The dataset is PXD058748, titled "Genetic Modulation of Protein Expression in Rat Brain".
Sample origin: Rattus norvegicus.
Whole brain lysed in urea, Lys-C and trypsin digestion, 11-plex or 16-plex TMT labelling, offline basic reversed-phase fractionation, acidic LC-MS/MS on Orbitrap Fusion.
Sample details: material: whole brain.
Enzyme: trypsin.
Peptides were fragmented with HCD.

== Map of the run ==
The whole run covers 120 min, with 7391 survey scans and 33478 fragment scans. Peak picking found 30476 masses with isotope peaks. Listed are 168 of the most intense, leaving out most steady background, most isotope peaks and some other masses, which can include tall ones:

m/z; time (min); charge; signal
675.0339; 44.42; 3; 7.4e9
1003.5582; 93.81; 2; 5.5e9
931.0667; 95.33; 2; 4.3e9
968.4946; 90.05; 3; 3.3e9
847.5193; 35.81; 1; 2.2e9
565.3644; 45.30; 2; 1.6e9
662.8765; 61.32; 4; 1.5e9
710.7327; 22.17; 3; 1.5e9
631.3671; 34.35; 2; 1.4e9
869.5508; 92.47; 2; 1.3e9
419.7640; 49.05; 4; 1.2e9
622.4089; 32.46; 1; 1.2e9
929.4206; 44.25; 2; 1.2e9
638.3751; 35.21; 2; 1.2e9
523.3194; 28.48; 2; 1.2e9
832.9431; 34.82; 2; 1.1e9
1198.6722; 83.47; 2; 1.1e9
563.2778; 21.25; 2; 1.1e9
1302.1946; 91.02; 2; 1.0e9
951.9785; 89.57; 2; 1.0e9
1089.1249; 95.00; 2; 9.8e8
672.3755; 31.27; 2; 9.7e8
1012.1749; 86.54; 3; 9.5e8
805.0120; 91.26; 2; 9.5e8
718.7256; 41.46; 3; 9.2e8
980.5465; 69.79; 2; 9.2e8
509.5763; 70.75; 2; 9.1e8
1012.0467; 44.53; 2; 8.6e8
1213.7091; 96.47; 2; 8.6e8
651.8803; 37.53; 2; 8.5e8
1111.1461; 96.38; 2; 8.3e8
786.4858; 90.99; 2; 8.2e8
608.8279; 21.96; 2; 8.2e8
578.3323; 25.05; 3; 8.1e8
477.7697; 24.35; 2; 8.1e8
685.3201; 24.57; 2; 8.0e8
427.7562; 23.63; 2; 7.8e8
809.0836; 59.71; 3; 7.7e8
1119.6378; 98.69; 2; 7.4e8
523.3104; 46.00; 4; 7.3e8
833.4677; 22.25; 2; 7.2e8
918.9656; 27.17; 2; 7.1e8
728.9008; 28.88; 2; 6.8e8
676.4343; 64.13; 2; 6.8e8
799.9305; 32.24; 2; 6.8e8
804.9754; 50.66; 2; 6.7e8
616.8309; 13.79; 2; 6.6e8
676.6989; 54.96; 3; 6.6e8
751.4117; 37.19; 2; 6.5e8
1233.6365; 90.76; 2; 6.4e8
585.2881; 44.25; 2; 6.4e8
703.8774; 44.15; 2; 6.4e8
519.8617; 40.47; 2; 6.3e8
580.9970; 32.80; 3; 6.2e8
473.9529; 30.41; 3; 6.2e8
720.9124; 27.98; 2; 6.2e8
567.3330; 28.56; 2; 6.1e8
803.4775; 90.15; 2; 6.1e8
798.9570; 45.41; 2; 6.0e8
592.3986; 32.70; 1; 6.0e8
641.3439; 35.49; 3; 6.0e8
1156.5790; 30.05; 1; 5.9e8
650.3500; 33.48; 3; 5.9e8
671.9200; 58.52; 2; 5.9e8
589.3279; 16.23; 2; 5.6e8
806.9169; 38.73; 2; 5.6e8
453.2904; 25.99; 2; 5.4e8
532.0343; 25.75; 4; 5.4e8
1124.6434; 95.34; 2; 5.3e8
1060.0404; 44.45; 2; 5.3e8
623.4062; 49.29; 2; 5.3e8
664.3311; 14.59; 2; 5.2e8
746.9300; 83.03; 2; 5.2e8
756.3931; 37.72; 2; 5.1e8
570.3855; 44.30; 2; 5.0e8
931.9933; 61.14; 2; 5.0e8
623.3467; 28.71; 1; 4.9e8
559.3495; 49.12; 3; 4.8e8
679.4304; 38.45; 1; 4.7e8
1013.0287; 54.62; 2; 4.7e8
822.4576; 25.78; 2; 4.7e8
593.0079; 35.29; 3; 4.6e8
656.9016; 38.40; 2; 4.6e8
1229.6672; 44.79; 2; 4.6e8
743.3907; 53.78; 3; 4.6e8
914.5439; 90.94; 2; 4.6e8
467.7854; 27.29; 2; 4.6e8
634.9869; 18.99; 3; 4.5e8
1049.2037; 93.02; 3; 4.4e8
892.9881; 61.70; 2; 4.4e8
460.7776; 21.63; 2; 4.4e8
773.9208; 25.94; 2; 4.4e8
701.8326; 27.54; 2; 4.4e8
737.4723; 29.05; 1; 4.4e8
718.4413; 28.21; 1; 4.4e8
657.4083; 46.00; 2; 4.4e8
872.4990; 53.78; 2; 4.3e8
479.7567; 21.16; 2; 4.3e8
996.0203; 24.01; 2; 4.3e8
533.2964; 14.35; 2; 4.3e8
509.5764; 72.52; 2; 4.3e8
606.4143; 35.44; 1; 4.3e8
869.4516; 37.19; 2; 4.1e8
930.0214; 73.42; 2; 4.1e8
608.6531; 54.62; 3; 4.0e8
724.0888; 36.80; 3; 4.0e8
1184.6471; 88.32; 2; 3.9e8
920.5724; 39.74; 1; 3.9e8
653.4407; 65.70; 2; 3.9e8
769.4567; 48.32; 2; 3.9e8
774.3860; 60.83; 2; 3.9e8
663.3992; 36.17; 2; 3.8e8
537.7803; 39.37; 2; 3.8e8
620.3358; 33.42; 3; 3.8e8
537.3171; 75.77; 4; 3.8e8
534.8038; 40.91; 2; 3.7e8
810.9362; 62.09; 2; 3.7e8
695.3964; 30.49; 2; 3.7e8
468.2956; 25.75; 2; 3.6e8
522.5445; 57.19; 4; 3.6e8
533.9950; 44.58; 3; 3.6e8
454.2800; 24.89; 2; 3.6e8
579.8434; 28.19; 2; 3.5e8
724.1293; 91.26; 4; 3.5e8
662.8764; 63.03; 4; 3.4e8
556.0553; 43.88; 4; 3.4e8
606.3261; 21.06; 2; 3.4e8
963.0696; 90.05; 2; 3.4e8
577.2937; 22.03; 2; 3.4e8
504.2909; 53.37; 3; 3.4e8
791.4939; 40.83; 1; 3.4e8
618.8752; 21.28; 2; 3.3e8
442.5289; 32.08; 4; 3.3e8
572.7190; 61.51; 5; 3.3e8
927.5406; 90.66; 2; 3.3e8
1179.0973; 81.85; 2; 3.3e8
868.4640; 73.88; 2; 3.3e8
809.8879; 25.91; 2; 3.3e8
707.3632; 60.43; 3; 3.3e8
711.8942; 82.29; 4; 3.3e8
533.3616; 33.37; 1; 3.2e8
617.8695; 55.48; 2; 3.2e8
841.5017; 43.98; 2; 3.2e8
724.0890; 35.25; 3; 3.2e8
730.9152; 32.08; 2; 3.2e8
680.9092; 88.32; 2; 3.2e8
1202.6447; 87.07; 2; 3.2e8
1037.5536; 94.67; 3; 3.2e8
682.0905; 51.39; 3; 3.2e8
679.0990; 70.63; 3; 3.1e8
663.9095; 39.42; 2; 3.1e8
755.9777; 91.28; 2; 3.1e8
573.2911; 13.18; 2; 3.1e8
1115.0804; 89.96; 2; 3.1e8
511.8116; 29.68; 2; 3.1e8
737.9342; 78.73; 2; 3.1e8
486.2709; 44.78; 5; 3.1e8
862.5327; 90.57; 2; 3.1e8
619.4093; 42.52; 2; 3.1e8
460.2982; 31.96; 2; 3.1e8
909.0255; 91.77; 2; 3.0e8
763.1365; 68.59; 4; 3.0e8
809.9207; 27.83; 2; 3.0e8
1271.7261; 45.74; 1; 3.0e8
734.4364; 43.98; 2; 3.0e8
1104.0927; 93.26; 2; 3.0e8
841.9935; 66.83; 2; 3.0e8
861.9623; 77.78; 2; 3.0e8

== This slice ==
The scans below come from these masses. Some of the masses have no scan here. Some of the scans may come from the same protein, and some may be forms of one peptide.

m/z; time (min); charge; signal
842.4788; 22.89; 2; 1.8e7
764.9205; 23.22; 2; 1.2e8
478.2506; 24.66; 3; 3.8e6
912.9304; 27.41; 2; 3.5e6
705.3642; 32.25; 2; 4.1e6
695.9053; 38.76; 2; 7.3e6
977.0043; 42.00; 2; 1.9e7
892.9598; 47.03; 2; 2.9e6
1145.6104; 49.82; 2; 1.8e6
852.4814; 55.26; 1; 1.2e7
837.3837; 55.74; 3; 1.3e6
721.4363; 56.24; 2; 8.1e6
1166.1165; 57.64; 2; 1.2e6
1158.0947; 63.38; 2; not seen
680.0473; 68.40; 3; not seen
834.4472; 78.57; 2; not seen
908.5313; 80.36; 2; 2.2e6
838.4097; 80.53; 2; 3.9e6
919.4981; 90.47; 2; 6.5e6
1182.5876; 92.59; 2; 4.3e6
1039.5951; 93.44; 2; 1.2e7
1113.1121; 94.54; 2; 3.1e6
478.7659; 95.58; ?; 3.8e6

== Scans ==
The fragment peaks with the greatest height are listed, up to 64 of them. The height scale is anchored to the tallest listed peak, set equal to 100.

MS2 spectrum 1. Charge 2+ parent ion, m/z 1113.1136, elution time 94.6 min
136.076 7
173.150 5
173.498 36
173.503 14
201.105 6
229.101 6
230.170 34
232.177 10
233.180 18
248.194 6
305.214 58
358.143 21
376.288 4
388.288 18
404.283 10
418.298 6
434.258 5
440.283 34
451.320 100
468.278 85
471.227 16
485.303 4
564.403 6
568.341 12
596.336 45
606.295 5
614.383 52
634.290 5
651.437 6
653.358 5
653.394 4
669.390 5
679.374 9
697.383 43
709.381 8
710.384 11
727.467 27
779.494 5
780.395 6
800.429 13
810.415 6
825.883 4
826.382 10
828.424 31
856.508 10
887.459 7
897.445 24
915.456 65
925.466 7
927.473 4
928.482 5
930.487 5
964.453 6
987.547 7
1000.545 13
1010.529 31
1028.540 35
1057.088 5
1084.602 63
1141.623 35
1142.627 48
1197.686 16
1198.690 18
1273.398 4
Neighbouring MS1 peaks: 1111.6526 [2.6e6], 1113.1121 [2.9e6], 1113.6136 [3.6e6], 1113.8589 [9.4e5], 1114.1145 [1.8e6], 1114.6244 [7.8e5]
Best match: [TMTpro]-YQTMSILPMELYK[TMTpro]
Confidence: very high
Protein: Isoform 4 of Ras/Rap GTPase-activating protein SynGAP (Syngap1, Q9QUH6-4) (or a close relative)
Assignments:
imm. Y	136.076
int PM-CO	201.105
int PM	229.101
intact tag	305.214
int PME	358.143
a1	440.283
y1	451.320
b1	468.278
int LPME	471.227
a2	568.341
b2	596.336
y2	614.383
int PMELY	634.290
a3	669.390
b3-H2O	679.374
b3	697.383
y3	727.467
a4	800.429
b4-H2O	810.415
b4	828.424
y4	856.508
a5	887.459
b5-H2O	897.445
b5	915.456
y5	987.547
a6	1000.545
b6-H2O	1010.529
b6	1028.540
y6	1084.602
b7	1141.623
b7 isotope	1142.627
y7	1197.686
y7 isotope	1198.690

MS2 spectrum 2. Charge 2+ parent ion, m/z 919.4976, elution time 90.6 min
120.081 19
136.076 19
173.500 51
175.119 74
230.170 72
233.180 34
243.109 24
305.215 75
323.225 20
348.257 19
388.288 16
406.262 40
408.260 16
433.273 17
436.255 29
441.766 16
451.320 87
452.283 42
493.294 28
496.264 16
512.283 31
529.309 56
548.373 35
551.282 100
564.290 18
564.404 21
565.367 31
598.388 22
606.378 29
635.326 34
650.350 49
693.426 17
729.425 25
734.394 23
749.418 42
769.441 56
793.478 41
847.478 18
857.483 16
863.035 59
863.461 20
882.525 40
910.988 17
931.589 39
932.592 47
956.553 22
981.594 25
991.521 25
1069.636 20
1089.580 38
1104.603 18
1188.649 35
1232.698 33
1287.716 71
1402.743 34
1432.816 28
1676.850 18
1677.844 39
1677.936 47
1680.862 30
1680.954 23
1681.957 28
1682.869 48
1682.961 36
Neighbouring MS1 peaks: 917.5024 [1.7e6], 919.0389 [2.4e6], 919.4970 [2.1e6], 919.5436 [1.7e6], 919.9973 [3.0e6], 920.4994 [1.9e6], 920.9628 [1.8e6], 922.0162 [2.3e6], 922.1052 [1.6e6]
Best match: [TMTpro]-MDVVNQLVAGGQFR
Confidence: very high
Protein: Synaptophysin (Syp, P07825)
Assignments:
imm. F	120.081
y1	175.119
int GGQ	243.109
intact tag	305.215
a1	408.260
b1	436.255
b2	551.282
y5	564.290
y6	635.326
b3	650.350
y7	734.394
b4	749.418
y8	847.478
b5	863.461
prec-NH3^2+	910.988
b6	991.521
y10	1089.580
b7	1104.603
y11	1188.649
y12	1287.716
y13	1402.743

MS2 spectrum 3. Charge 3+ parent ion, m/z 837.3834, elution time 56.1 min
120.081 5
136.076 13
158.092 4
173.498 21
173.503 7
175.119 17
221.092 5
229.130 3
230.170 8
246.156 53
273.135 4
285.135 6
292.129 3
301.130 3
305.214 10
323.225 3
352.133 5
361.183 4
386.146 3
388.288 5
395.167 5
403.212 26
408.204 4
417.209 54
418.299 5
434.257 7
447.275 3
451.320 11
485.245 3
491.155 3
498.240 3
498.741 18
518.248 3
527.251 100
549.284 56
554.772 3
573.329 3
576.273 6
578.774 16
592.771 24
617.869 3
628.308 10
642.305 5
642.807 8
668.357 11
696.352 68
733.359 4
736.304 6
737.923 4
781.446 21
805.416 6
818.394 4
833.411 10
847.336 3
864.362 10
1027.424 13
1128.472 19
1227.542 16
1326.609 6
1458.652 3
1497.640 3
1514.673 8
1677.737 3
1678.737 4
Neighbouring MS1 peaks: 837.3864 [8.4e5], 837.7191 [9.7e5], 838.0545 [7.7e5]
Best match: [TMTpro]-EDFHYGMVVTYQC[Carbamidomethyl]NTDAR
Confidence: very high
Protein: Complement component receptor 1-like protein (Cr1l, Q63135)
Assignments:
imm. F	120.081
imm. Y	136.076
y1-NH3	158.092
y1	175.119
int YG	221.092
y2-NH3	229.130
y2	246.156
int HY-CO	273.135
int FH	285.135
int YQ	292.129
int HY	301.130
intact tag	305.214
int YGM	352.133
y3	361.183
b4-H2O^2+	408.204
b4^2+	417.209
b1	434.257
int C[Carbamidomethyl]NTD	491.155
b5^2+	498.741
b6-H2O^2+	518.248
b6^2+	527.251
b2	549.284
y5	576.273
b7^2+	592.771
b8^2+	642.305
b8^2+ isotope	642.807
a3	668.357
b3	696.352
b10-H2O^2+	733.359
y6	736.304
a4	805.416
b4	833.411
y7-NH3	847.336
y7	864.362
y8	1027.424
y9	1128.472
y10	1227.542
y11	1326.609
y13-NH3	1497.640
y13	1514.673
y14	1677.737
y14 isotope	1678.737

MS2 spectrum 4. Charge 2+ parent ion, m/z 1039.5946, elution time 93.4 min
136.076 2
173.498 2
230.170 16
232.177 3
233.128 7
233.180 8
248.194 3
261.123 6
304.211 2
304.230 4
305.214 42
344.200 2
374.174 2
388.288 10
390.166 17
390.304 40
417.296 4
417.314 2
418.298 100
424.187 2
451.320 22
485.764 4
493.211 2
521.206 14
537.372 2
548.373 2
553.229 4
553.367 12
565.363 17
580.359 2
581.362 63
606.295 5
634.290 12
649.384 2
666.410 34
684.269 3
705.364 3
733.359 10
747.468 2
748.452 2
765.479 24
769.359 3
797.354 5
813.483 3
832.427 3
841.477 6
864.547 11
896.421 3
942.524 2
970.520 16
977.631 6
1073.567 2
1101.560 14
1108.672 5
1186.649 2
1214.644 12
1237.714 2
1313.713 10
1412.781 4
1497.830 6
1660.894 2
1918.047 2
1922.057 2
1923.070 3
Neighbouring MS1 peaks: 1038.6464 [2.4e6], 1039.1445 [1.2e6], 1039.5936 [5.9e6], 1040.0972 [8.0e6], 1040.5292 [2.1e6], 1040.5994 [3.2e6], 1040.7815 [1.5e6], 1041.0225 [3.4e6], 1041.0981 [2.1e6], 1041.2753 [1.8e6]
Best match: [TMTpro]-IYPYEMLVVTNK[TMTpro]
Confidence: very high
Protein: Dematin actin binding protein (Dmtn, A0A8I6AT61)
Assignments:
imm. Y	136.076
int YP-CO	233.128
int YP	261.123
intact tag	305.214
int MLV	344.200
int EML	374.174
int PYE	390.166
a1	390.304
b1	418.298
int YPY	424.187
y1	451.320
int PYEM	521.206
int YPYE	553.229
a2	553.367
y2	565.363
b2	581.362
int PYEML	634.290
y3-NH3	649.384
y3	666.410
int PYEMLV	733.359
y4-H2O	747.468
y4-NH3	748.452
y4	765.479
a4	813.483
b4	841.477
y5	864.547
a5	942.524
b5	970.520
y6	977.631
a6	1073.567
b6	1101.560
y7	1108.672
a7	1186.649
b7	1214.644
y8	1237.714
b8	1313.713
b9	1412.781
y10	1497.830
y11	1660.894

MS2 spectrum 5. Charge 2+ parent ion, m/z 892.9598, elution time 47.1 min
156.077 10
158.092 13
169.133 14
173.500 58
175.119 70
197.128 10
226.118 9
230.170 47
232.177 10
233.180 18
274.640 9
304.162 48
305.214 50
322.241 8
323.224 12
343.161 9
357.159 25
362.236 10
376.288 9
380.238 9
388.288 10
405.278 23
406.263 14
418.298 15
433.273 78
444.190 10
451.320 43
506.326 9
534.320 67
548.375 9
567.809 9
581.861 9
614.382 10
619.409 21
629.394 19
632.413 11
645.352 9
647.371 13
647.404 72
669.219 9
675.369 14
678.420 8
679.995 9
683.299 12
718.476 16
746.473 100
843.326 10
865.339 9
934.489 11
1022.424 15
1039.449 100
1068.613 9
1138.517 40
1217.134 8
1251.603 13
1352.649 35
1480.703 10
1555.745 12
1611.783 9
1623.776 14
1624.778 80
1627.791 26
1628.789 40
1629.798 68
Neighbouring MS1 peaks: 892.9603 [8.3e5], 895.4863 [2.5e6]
Best match: [TMTpro]-QTIVPVC[Carbamidomethyl]SYEER
Confidence: very high
Protein: GDNF family receptor alpha-1 (Gfra1, Q62997)
Assignments:
y1-NH3	158.092
int VP-CO	169.133
y1	175.119
int VP	197.128
y2	304.162
intact tag	305.214
int PVC[Carbamidomethyl]	357.159
a1	405.278
b1	433.273
int PVC[Carbamidomethyl]S	444.190
a2	506.326
b2	534.320
a3	619.409
b3-H2O	629.394
b3	647.404
y5	683.299
a4	718.476
b4	746.473
y6	843.326
y8-NH3	1022.424
y8	1039.449
y9	1138.517
y10	1251.603
y11	1352.649

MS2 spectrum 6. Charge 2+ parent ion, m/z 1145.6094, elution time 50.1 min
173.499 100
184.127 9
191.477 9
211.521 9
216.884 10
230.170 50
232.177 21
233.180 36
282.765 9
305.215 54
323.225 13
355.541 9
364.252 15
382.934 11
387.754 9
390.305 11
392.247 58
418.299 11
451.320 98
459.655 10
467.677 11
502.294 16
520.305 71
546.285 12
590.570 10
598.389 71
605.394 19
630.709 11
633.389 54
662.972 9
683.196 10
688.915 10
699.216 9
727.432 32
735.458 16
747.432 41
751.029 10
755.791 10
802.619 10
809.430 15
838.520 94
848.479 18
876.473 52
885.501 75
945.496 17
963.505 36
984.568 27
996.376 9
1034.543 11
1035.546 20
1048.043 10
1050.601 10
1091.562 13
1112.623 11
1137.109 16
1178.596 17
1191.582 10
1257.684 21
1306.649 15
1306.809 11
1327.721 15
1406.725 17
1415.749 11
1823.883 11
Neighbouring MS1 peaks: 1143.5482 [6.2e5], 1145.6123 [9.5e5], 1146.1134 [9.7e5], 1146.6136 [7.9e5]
Best match: [TMTpro]-SQLNESAGSQVGTEFK[TMTpro]
Confidence: very high
Protein: E3 SUMO-protein ligase RanBP2 (Ranbp2, A0A8I5YC36)
Assignments:
intact tag	305.215
a1	364.252
b1	392.247
y1	451.320
b2-H2O	502.294
b2	520.305
y2	598.389
a3	605.394
b3	633.389
y3	727.432
b4	747.432
a5	848.479
b5	876.473
y5	885.501
b6-H2O	945.496
b6	963.505
y6	984.568
b7	1034.543
b8	1091.562
y7	1112.623
prec-NH3^2+	1137.109
b9	1178.596
b10	1306.649
y10	1327.721

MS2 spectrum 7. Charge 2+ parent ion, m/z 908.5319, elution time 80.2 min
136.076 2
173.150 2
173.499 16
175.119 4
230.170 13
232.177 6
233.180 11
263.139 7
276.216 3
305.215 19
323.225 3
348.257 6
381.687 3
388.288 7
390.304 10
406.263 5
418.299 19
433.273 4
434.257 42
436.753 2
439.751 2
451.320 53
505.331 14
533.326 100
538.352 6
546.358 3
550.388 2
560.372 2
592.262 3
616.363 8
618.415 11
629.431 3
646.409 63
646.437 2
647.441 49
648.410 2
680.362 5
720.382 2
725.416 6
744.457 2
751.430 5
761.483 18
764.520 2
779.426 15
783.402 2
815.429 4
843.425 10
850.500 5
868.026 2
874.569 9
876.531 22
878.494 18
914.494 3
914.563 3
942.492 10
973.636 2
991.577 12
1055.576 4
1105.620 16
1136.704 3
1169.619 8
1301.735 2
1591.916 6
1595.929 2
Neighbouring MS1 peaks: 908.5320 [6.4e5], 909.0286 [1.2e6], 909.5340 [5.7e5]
Best match: [TMTpro]-LDM[Oxidation]YVLNPVK[TMTpro]
Confidence: very high
Protein: Microtubule-associated protein 1A (Map1a, P34926)
Assignments:
imm. Y	136.076
int YV	263.139
intact tag	305.215
a1	390.304
b1	418.299
y1	451.320
a2	505.331
b2	533.326
y2	550.388
b3-CH4SO	616.363
y3-H2O	629.431
y3	647.441
b3	680.362
y4-NH3	744.457
y4	761.483
b4-CH4SO	779.426
a4	815.429
b4	843.425
y5	874.569
prec-CH4SO^2+	876.531
b5-CH4SO	878.494
a5	914.494
b5	942.492
y6	973.636
b6-CH4SO	991.577
b6	1055.576
b7-CH4SO	1105.620
y7	1136.704
b7	1169.619
b9-CH4SO	1301.735

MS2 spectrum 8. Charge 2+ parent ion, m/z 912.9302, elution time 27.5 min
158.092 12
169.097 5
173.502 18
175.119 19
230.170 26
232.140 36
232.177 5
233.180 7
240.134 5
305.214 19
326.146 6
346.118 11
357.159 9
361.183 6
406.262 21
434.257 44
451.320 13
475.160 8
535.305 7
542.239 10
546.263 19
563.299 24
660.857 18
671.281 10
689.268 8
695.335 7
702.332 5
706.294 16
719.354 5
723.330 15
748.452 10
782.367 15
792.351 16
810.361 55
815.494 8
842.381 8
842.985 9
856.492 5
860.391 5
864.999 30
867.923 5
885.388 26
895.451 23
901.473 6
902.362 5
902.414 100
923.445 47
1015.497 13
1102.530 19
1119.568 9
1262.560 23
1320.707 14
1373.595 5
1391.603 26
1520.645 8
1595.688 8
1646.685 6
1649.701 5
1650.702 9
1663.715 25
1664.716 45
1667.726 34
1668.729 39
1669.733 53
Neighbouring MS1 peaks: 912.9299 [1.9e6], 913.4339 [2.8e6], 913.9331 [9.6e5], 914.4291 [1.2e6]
Best match: [TMTpro]-EEC[Carbamidomethyl]SIPVC[Carbamidomethyl]GQEGR
Confidence: very high
Protein: Prothrombin (F2, P18292)
Assignments:
y1-NH3	158.092
y1	175.119
y2	232.140
intact tag	305.214
int C[Carbamidomethyl]GQ	346.118
int PVC[Carbamidomethyl]	357.159
y3	361.183
a1	406.262
b1	434.257
int C[Carbamidomethyl]GQE	475.160
a2	535.305
int PVC[Carbamidomethyl]GQ	542.239
y5	546.263
b2	563.299
int PVC[Carbamidomethyl]GQE	671.281
y6-NH3	689.268
a3	695.335
y6	706.294
b3	723.330
a4	782.367
b4-H2O	792.351
b4	810.361
y8-NH3	885.388
a5	895.451
y8	902.414
b5	923.445
y9	1015.497
y10	1102.530
b7	1119.568
y11	1262.560
y12-H2O	1373.595
y12	1391.603

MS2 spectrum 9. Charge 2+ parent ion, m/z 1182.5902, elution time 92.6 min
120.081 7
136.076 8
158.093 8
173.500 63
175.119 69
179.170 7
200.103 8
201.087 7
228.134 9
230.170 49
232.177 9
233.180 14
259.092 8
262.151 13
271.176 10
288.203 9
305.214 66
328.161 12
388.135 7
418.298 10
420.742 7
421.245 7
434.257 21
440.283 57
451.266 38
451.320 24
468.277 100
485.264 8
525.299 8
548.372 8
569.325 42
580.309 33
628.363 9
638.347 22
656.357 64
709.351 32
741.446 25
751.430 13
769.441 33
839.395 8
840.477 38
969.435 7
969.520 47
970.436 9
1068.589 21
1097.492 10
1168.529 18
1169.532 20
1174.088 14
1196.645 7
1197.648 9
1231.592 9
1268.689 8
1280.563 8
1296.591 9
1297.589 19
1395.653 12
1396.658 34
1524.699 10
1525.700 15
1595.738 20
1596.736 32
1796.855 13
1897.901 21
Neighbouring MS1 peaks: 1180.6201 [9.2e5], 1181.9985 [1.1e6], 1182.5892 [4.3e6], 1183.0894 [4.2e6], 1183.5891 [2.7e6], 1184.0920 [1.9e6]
Best match: [TMTpro]-YTSIAEVQAQMEEEYLR
Confidence: very high
Protein: Striatin-interacting protein 1 (Strip1, G3V8E2)
Assignments:
imm. Y	136.076
y1-NH3	158.093
y1	175.119
int QA	200.103
int AE	201.087
int VQ	228.134
int EE	259.092
y2-NH3	271.176
y2	288.203
intact tag	305.214
int QAQ	328.161
int EEE	388.135
a1	440.283
y3	451.266
b1	468.277
b2	569.325
y4	580.309
a3	628.363
b3-H2O	638.347
b3	656.357
y5	709.351
a4	741.446
b4-H2O	751.430
b4	769.441
b5	840.477
y7	969.435
b6	969.520
b7	1068.589
y8	1097.492
y9	1168.529
y9 isotope	1169.532
b8	1196.645
b8 isotope	1197.648
y10	1296.591
y11	1395.653
y12	1524.699
y12 isotope	1525.700
y13	1595.738
y13 isotope	1596.736

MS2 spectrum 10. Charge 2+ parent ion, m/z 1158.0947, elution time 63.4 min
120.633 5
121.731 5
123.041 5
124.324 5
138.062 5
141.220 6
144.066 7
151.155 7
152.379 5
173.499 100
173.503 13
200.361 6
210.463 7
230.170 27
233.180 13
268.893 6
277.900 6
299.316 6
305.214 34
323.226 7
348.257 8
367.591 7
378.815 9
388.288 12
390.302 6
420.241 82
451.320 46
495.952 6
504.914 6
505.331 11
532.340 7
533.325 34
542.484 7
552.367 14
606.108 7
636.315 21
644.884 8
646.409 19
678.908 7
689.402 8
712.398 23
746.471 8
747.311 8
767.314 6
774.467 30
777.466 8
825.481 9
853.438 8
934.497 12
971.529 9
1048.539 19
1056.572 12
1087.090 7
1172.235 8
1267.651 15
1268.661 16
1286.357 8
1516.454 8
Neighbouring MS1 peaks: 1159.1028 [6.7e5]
Best match: [TMTpro]-DILQC[Carbamidomethyl]NPDTEIC[Carbamidomethyl]TK[TMTpro]
Confidence: very high
Protein: Kinase D-interacting substrate of 220 kDa (Kidins220, Q9EQG6)
Assignments:
intact tag	305.214
b1	420.241
y1	451.320
a2	505.331
b2	533.325
y2	552.367
b3	646.409
y3	712.398
a4	746.471
b4	774.467
y4	825.481
b5	934.497
b6	1048.539
y8	1267.651
y8 isotope	1268.661

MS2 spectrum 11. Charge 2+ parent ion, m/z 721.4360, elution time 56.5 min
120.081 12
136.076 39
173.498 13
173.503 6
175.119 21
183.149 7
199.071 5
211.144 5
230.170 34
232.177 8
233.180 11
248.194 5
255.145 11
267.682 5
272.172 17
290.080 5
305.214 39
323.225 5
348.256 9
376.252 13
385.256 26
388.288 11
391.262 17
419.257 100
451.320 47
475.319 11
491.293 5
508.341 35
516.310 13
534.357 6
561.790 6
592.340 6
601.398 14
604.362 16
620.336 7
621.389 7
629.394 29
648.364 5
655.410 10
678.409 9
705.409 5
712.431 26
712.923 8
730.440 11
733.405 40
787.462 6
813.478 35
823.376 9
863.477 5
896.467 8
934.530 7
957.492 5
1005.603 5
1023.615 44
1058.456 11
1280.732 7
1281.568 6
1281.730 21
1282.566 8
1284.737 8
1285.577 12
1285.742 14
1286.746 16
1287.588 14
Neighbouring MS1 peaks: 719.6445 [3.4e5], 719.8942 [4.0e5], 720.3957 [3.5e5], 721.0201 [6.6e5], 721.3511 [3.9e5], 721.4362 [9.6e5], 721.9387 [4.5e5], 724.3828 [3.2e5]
Best match: [TMTpro]-NPITGFGK[TMTpro]
Confidence: very high
Protein: Four and a half LIM domains protein 1 (Fhl1, Q9WUH4)
Assignments:
imm. F	120.081
int PI-CO	183.149
int PI	211.144
intact tag	305.214
a1	391.262
b1	419.257
y1	451.320
y2	508.341
b2	516.310
a3	601.398
b3	629.394
y3	655.410
y4	712.431
prec-NH3^2+	712.923
b4	730.440
b5	787.462
y5	813.478
b6	934.530
y7-H2O	1005.603
y7	1023.615

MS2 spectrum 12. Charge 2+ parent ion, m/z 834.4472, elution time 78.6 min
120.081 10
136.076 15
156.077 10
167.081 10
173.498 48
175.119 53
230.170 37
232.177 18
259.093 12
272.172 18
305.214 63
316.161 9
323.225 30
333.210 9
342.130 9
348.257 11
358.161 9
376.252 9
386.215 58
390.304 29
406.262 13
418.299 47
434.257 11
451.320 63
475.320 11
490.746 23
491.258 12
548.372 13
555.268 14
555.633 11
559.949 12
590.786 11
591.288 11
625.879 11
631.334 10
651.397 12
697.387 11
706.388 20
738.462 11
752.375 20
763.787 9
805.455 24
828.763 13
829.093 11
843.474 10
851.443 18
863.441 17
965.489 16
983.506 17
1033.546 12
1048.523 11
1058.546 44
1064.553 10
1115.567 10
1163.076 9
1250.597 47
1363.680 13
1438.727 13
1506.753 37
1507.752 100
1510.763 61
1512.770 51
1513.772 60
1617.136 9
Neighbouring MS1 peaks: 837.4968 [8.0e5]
Best match: [TMTpro]-LGC[Carbamidomethyl]AVC[Carbamidomethyl]VLTGASR
Confidence: very high
Protein: Sepiapterin reductase (Spr, P18297)
Assignments:
y1	175.119
intact tag	305.214
y3-NH3	316.161
a1	390.304
b1	418.299
b2	475.320
y5	491.258
b4	706.388
b5	805.455
y8	863.441
b6	965.489
y10	1033.546
b7	1064.553
y12	1250.597

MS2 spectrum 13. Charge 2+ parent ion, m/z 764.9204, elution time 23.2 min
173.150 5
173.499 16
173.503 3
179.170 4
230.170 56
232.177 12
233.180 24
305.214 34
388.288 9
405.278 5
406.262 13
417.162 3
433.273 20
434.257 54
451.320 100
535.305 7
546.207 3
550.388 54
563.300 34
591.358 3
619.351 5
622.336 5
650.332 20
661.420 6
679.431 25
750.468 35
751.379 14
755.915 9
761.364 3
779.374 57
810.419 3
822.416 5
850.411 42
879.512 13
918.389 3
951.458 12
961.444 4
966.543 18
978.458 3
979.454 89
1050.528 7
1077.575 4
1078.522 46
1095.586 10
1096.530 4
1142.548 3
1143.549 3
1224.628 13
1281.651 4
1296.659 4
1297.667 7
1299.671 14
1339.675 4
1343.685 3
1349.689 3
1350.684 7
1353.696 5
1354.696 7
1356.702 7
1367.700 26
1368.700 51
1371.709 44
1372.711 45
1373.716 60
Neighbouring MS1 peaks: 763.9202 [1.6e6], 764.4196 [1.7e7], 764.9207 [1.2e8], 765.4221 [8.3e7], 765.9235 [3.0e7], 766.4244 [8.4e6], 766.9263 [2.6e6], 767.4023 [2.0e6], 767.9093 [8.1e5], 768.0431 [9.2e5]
Best match: [TMTpro]-EESEAEVK[TMTpro]
Confidence: very high
Protein: Microtubule-associated protein 1A (Map1a, P34926)
Assignments:
intact tag	305.214
a1	406.262
int ESEA	417.162
b1	434.257
y1	451.320
a2	535.305
y2	550.388
b2	563.300
a3	622.336
b3	650.332
y3-H2O	661.420
y3	679.431
y4	750.468
a4	751.379
prec-H2O^2+	755.915
b4-H2O	761.364
b4	779.374
a5	822.416
b5	850.411
y5	879.512
a6	951.458
b6-H2O	961.444
y6	966.543
b6	979.454
a7	1050.528
y7-H2O	1077.575
b7	1078.522
y7	1095.586

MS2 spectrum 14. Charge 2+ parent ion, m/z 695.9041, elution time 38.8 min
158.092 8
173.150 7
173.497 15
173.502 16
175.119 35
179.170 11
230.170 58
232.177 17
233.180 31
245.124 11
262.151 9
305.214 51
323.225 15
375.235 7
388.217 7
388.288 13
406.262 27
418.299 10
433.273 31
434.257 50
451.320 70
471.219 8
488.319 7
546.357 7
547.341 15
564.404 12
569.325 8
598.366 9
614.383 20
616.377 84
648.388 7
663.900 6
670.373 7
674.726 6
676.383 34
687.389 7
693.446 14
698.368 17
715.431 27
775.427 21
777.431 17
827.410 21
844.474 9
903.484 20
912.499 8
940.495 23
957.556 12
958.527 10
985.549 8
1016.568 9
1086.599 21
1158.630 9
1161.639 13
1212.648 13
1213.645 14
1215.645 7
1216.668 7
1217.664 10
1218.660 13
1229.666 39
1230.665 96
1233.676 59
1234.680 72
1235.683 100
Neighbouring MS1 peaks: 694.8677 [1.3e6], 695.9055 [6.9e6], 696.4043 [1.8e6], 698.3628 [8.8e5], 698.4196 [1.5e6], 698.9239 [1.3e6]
Best match: [TMTpro]-QLNDQLISR
Confidence: high
Protein: Trafficking protein particle complex subunit 8 (Trappc8, F1M9W9)
Assignments:
y1-NH3	158.092
y1	175.119
y2-NH3	245.124
y2	262.151
intact tag	305.214
y3	375.235
b1	433.273
y4	488.319
b2	546.357
y5-H2O	598.366
y5	616.377
prec-NH3^2+	687.389
b4	775.427
b5	903.484
y8	958.527
b6	1016.568

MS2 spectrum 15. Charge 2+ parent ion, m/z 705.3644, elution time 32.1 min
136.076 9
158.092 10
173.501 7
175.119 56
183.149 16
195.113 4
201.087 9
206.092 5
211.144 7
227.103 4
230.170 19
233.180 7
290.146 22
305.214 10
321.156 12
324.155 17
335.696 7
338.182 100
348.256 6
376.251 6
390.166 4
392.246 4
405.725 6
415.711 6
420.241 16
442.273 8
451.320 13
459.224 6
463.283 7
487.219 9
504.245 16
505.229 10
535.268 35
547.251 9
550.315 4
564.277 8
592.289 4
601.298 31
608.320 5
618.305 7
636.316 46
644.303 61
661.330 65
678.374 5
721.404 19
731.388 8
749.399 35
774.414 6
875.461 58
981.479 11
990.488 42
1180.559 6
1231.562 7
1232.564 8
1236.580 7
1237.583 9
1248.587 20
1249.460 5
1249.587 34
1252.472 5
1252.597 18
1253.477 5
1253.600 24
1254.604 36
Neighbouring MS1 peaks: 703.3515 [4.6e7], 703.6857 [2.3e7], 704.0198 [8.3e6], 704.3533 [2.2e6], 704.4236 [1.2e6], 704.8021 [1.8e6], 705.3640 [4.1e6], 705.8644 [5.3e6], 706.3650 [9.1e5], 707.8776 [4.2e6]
Best match: [TMTpro]-DDTIPPEYR
Confidence: very high
Protein: Calpastatin (Cast, P27321)
Assignments:
imm. Y	136.076
y1-NH3	158.092
y1	175.119
int IP-CO	183.149
int PP	195.113
int IP	211.144
int PE	227.103
intact tag	305.214
y2-NH3	321.156
int PPE	324.155
y2	338.182
int PEY	390.166
a1	392.246
b1	420.241
int PPEY	487.219
b2	535.268
y4-NH3	547.251
y4	564.277
a3	608.320
b3-H2O	618.305
b3	636.316
y5-NH3	644.303
y5	661.330
a4	721.404
b4-H2O	731.388
b4	749.399
y6	774.414
y7	875.461
y8	990.488

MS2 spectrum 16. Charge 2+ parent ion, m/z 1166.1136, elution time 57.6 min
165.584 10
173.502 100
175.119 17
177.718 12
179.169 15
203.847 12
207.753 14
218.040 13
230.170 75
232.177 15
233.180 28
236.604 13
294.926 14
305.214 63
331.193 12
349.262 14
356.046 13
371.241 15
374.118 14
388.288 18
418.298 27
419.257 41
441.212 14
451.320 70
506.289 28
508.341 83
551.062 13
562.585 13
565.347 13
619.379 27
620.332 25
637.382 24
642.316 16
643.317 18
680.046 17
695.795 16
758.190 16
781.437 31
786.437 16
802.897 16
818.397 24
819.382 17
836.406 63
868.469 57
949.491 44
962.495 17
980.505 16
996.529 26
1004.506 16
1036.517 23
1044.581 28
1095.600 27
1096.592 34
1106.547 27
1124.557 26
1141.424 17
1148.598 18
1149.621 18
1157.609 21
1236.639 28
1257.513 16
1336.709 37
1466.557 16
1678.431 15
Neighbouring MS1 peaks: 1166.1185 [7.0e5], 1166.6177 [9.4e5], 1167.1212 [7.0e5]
Best match: [TMTpro]-NSNSEISSIVQSGSEGK[TMTpro]
Confidence: very high
Protein: E3 SUMO-protein ligase RanBP2 (Ranbp2, A0A8I5YC36)
Assignments:
intact tag	305.214
b1	419.257
y1	451.320
b2	506.289
y2	508.341
y3-H2O	619.379
b3	620.332
y3	637.382
y5	781.437
b5-H2O	818.397
b5-NH3	819.382
b5	836.406
y6	868.469
b6	949.491
y7	996.529
b7	1036.517
y8	1095.600
prec-NH3^2+	1157.609
b9	1236.639

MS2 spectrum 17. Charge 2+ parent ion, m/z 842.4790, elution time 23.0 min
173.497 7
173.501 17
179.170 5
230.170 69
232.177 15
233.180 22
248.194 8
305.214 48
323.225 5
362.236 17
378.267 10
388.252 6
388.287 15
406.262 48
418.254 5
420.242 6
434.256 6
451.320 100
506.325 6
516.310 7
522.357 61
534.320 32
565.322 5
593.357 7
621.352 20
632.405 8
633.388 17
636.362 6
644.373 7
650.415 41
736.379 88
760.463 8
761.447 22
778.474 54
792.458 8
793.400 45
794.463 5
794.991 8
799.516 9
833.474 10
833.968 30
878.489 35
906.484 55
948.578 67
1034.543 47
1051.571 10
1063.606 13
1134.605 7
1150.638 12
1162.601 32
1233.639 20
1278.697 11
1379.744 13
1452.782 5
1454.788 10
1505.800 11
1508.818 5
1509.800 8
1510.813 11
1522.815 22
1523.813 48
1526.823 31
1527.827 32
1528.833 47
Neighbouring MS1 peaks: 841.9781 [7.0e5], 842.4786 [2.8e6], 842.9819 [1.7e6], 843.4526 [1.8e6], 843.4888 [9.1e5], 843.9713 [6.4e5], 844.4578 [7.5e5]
Best match: [TMTpro]-TQSDGIQQAK[TMTpro]
Confidence: very high
Protein: Protein cereblon (Crbn, Q56AP7)
Assignments:
intact tag	305.214
a1	378.267
b1	406.262
y1	451.320
a2	506.325
b2-H2O	516.310
y2	522.357
b2	534.320
a3	593.357
b3	621.352
y3-H2O	632.405
y3-NH3	633.388
y3	650.415
b4	736.379
y4-H2O	760.463
y4-NH3	761.447
y4	778.474
b5	793.400
prec-H2O^2+	833.474
prec-NH3^2+	833.968
a6	878.489
b6	906.484
y6	948.578
b7	1034.543
y7	1063.606
a8	1134.605
y8	1150.638
b8	1162.601
b9	1233.639
y9	1278.697

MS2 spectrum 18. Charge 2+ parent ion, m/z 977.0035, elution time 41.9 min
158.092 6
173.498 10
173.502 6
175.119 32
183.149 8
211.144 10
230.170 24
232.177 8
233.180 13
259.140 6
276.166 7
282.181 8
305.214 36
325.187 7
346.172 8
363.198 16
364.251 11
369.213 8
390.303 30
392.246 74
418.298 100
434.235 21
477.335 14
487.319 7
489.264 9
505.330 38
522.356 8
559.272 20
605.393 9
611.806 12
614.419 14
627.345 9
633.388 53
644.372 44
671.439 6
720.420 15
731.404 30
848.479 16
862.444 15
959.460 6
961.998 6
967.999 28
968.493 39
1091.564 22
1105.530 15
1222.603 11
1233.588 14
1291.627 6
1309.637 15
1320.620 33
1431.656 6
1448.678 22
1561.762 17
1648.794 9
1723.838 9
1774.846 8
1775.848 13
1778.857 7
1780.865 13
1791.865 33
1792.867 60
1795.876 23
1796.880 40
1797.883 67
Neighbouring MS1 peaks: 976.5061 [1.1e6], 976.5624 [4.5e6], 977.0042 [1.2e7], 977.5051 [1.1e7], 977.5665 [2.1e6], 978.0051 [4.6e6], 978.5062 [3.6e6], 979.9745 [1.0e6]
Best match: [TMTpro]-SLQSQENMSPLASTR
Confidence: very high
Protein: Endonuclease domain containing 1 (Endod1, D3ZIP8)
Assignments:
y1-NH3	158.092
y1	175.119
int PL-CO	183.149
int PL	211.144
y2-NH3	259.140
y2	276.166
int PLA	282.181
intact tag	305.214
y3-NH3	346.172
y3	363.198
a1	364.251
int SPLA	369.213
b1	392.246
y4	434.235
a2	477.335
b2-H2O	487.319
b2	505.330
a3	605.393
y6-NH3	627.345
b3	633.388
y6	644.372
b4	720.420
y7	731.404
b5	848.479
y8	862.444
y9-NH3	959.460
prec-H2O^2+	967.999
prec-NH3^2+	968.493
b7	1091.564
y10	1105.530
b8	1222.603
y11	1233.588
b9-H2O	1291.627
b9	1309.637
y12	1320.620
y13-NH3	1431.656
y13	1448.678
y14	1561.762

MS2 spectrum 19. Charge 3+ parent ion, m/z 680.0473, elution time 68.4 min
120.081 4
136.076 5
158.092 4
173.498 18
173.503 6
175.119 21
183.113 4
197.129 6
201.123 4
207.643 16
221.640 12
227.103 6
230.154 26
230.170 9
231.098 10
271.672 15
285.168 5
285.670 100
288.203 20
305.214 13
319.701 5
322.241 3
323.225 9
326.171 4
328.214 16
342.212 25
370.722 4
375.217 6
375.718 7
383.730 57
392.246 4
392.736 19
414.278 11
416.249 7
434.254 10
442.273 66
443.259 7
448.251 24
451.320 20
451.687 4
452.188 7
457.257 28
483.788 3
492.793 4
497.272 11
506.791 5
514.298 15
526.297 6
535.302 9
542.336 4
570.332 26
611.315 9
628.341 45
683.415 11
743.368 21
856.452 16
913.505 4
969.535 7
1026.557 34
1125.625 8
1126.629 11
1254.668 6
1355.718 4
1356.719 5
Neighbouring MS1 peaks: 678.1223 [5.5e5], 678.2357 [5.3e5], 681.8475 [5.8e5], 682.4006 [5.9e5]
Best match: [TMTpro]-HQLTEVGLLDNPELR
Confidence: very high
Protein: F-box protein 22 (Fbxo22, Q32Q88)
Assignments:
y1-NH3	158.092
y1	175.119
b1^2+	221.640
int PE	227.103
int TE	231.098
b2^2+	285.670
y2	288.203
intact tag	305.214
b3^2+	342.212
b4-H2O^2+	383.730
b4^2+	392.736
a1	414.278
b1	442.273
b5-H2O^2+	448.251
b5^2+	457.257
y4-NH3	497.272
b6^2+	506.791
y4	514.298
b7-H2O^2+	526.297
b7^2+	535.302
a2	542.336
b2	570.332
y5-NH3	611.315
y5	628.341
b3	683.415
y6	743.368
y7	856.452
b5	913.505
y8	969.535
y9	1026.557
y10	1125.625
y10 isotope	1126.629
y11	1254.668
y12	1355.718
y12 isotope	1356.719

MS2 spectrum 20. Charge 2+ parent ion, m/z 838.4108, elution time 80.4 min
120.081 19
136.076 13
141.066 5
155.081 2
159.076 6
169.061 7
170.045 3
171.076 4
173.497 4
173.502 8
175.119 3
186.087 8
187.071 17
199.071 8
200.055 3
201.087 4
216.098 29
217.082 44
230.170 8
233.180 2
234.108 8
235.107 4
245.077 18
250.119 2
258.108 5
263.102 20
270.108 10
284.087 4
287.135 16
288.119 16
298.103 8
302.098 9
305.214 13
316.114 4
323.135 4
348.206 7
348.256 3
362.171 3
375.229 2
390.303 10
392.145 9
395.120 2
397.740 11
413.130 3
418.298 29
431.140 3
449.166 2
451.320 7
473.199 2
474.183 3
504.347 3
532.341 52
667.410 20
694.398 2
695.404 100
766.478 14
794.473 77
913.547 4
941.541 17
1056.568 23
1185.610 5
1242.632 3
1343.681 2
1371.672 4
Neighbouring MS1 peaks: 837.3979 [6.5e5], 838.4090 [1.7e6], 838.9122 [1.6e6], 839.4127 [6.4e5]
Best match: [TMTpro]-LNYVFDEGEANT
Confidence: very high
Protein: Phosphatidylinositol-specific phospholipase C, X domain containing 3 (Plcxd3, D4A1H2)
Assignments:
imm. F	120.081
imm. Y	136.076
int EG-CO	159.076
int EG-H2O	169.061
int AN	186.087
int EG	187.071
int EA	201.087
y2-H2O	216.098
y2-NH3	217.082
y2	234.108
int FD-CO	235.107
int DE	245.077
int GEA	258.108
int FD	263.102
int DEG-H2O	284.087
y3-H2O	287.135
y3-NH3	288.119
int EGE-H2O	298.103
int DEG	302.098
intact tag	305.214
int EGE	316.114
int VFD	362.171
a1	390.303
int FDE	392.145
b1	418.298
int DEGE	431.140
int FDEG	449.166
y5-H2O	473.199
y5-NH3	474.183
a2	504.347
b2	532.341
a3	667.410
b3	695.404
a4	766.478
b4	794.473
a5	913.547
b5	941.541
b6	1056.568
b7	1185.610
b8	1242.632
a9	1343.681
b9	1371.672

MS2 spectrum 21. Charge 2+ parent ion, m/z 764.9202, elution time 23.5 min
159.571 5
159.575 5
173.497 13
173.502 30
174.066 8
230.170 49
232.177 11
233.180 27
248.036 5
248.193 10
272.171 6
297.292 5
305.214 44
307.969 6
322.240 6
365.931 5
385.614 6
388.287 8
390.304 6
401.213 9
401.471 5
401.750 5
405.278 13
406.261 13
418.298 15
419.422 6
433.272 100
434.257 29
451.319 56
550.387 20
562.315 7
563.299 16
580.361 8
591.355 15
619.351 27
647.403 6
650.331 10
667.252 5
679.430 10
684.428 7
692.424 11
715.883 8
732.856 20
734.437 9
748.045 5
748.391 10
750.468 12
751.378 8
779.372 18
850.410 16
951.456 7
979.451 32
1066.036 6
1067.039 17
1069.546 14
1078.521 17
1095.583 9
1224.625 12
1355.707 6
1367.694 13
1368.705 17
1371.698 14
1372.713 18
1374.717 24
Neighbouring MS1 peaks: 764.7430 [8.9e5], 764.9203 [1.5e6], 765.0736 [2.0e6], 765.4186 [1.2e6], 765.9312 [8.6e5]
The same precursor as scan 13 and at about the same time. Recurring here: scan 13's b5, b6, b7, y1, y2, y3, y4 and y7.
Best match: [TMTpro]-EESEAEVK[TMTpro]
Confidence: very high
Protein: Microtubule-associated protein 1A (Map1a, P34926)
Assignments:
intact tag	305.214
a1	406.261
b1	434.257
y1	451.319
y2	550.387
b2	563.299
b3	650.331
y3	679.430
y4	750.468
a4	751.378
b4	779.372
b5	850.410
a6	951.456
b6	979.451
b7	1078.521
y7	1095.583

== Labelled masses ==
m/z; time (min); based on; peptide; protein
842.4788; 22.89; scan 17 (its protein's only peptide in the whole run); [TMTpro]-TQSDGIQQAK[TMTpro]; Crbn (rests on one peptide)
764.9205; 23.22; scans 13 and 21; [TMTpro]-EESEAEVK[TMTpro]; Map1a
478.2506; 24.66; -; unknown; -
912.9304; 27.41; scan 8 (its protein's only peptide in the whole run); [TMTpro]-EEC[Carbamidomethyl]SIPVC[Carbamidomethyl]GQEGR; F2 (rests on one peptide)
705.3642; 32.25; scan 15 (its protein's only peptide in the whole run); [TMTpro]-DDTIPPEYR; Cast (rests on one peptide)
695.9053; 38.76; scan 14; [TMTpro]-QLNDQLISR; Trappc8
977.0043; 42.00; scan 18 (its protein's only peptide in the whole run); [TMTpro]-SLQSQENMSPLASTR; Endod1 (rests on one peptide)
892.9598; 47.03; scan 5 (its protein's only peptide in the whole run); [TMTpro]-QTIVPVC[Carbamidomethyl]SYEER; Gfra1 (rests on one peptide)
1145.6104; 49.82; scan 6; [TMTpro]-SQLNESAGSQVGTEFK[TMTpro]; Ranbp2
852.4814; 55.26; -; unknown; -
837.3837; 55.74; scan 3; [TMTpro]-EDFHYGMVVTYQC[Carbamidomethyl]NTDAR; Cr1l
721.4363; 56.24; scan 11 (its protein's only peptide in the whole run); [TMTpro]-NPITGFGK[TMTpro]; Fhl1 (rests on one peptide)
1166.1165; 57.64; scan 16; [TMTpro]-NSNSEISSIVQSGSEGK[TMTpro]; Ranbp2
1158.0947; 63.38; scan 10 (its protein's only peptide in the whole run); [TMTpro]-DILQC[Carbamidomethyl]NPDTEIC[Carbamidomethyl]TK[TMTpro]; Kidins220 (rests on one peptide)
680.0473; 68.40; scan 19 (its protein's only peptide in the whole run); [TMTpro]-HQLTEVGLLDNPELR; Fbxo22 (rests on one peptide)
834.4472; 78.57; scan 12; [TMTpro]-LGC[Carbamidomethyl]AVC[Carbamidomethyl]VLTGASR; Spr
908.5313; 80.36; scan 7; [TMTpro]-LDM[Oxidation]YVLNPVK[TMTpro]; Map1a
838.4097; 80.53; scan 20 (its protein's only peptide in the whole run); [TMTpro]-LNYVFDEGEANT; Plcxd3 (rests on one peptide)
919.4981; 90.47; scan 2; [TMTpro]-MDVVNQLVAGGQFR; Syp
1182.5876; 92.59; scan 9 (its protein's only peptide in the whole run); [TMTpro]-YTSIAEVQAQMEEEYLR; Strip1 (rests on one peptide)
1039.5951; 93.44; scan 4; [TMTpro]-IYPYEMLVVTNK[TMTpro]; Dmtn
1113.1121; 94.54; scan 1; [TMTpro]-YQTMSILPMELYK[TMTpro]; Syngap1 (or a close relative)
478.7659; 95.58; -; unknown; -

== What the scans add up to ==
- Scans 6 and 16: 2 peptides of E3 SUMO-protein ligase RanBP2 (Ranbp2, A0A8I5YC36). These scans cover residues 1701-1716 and 2431-2447 of its 3114 residues.
- Scans 7, 13 and 21: 2 peptides of Microtubule-associated protein 1A (Map1a, P34926). These scans cover residues 198-207 and 641-648 of its 2774 residues.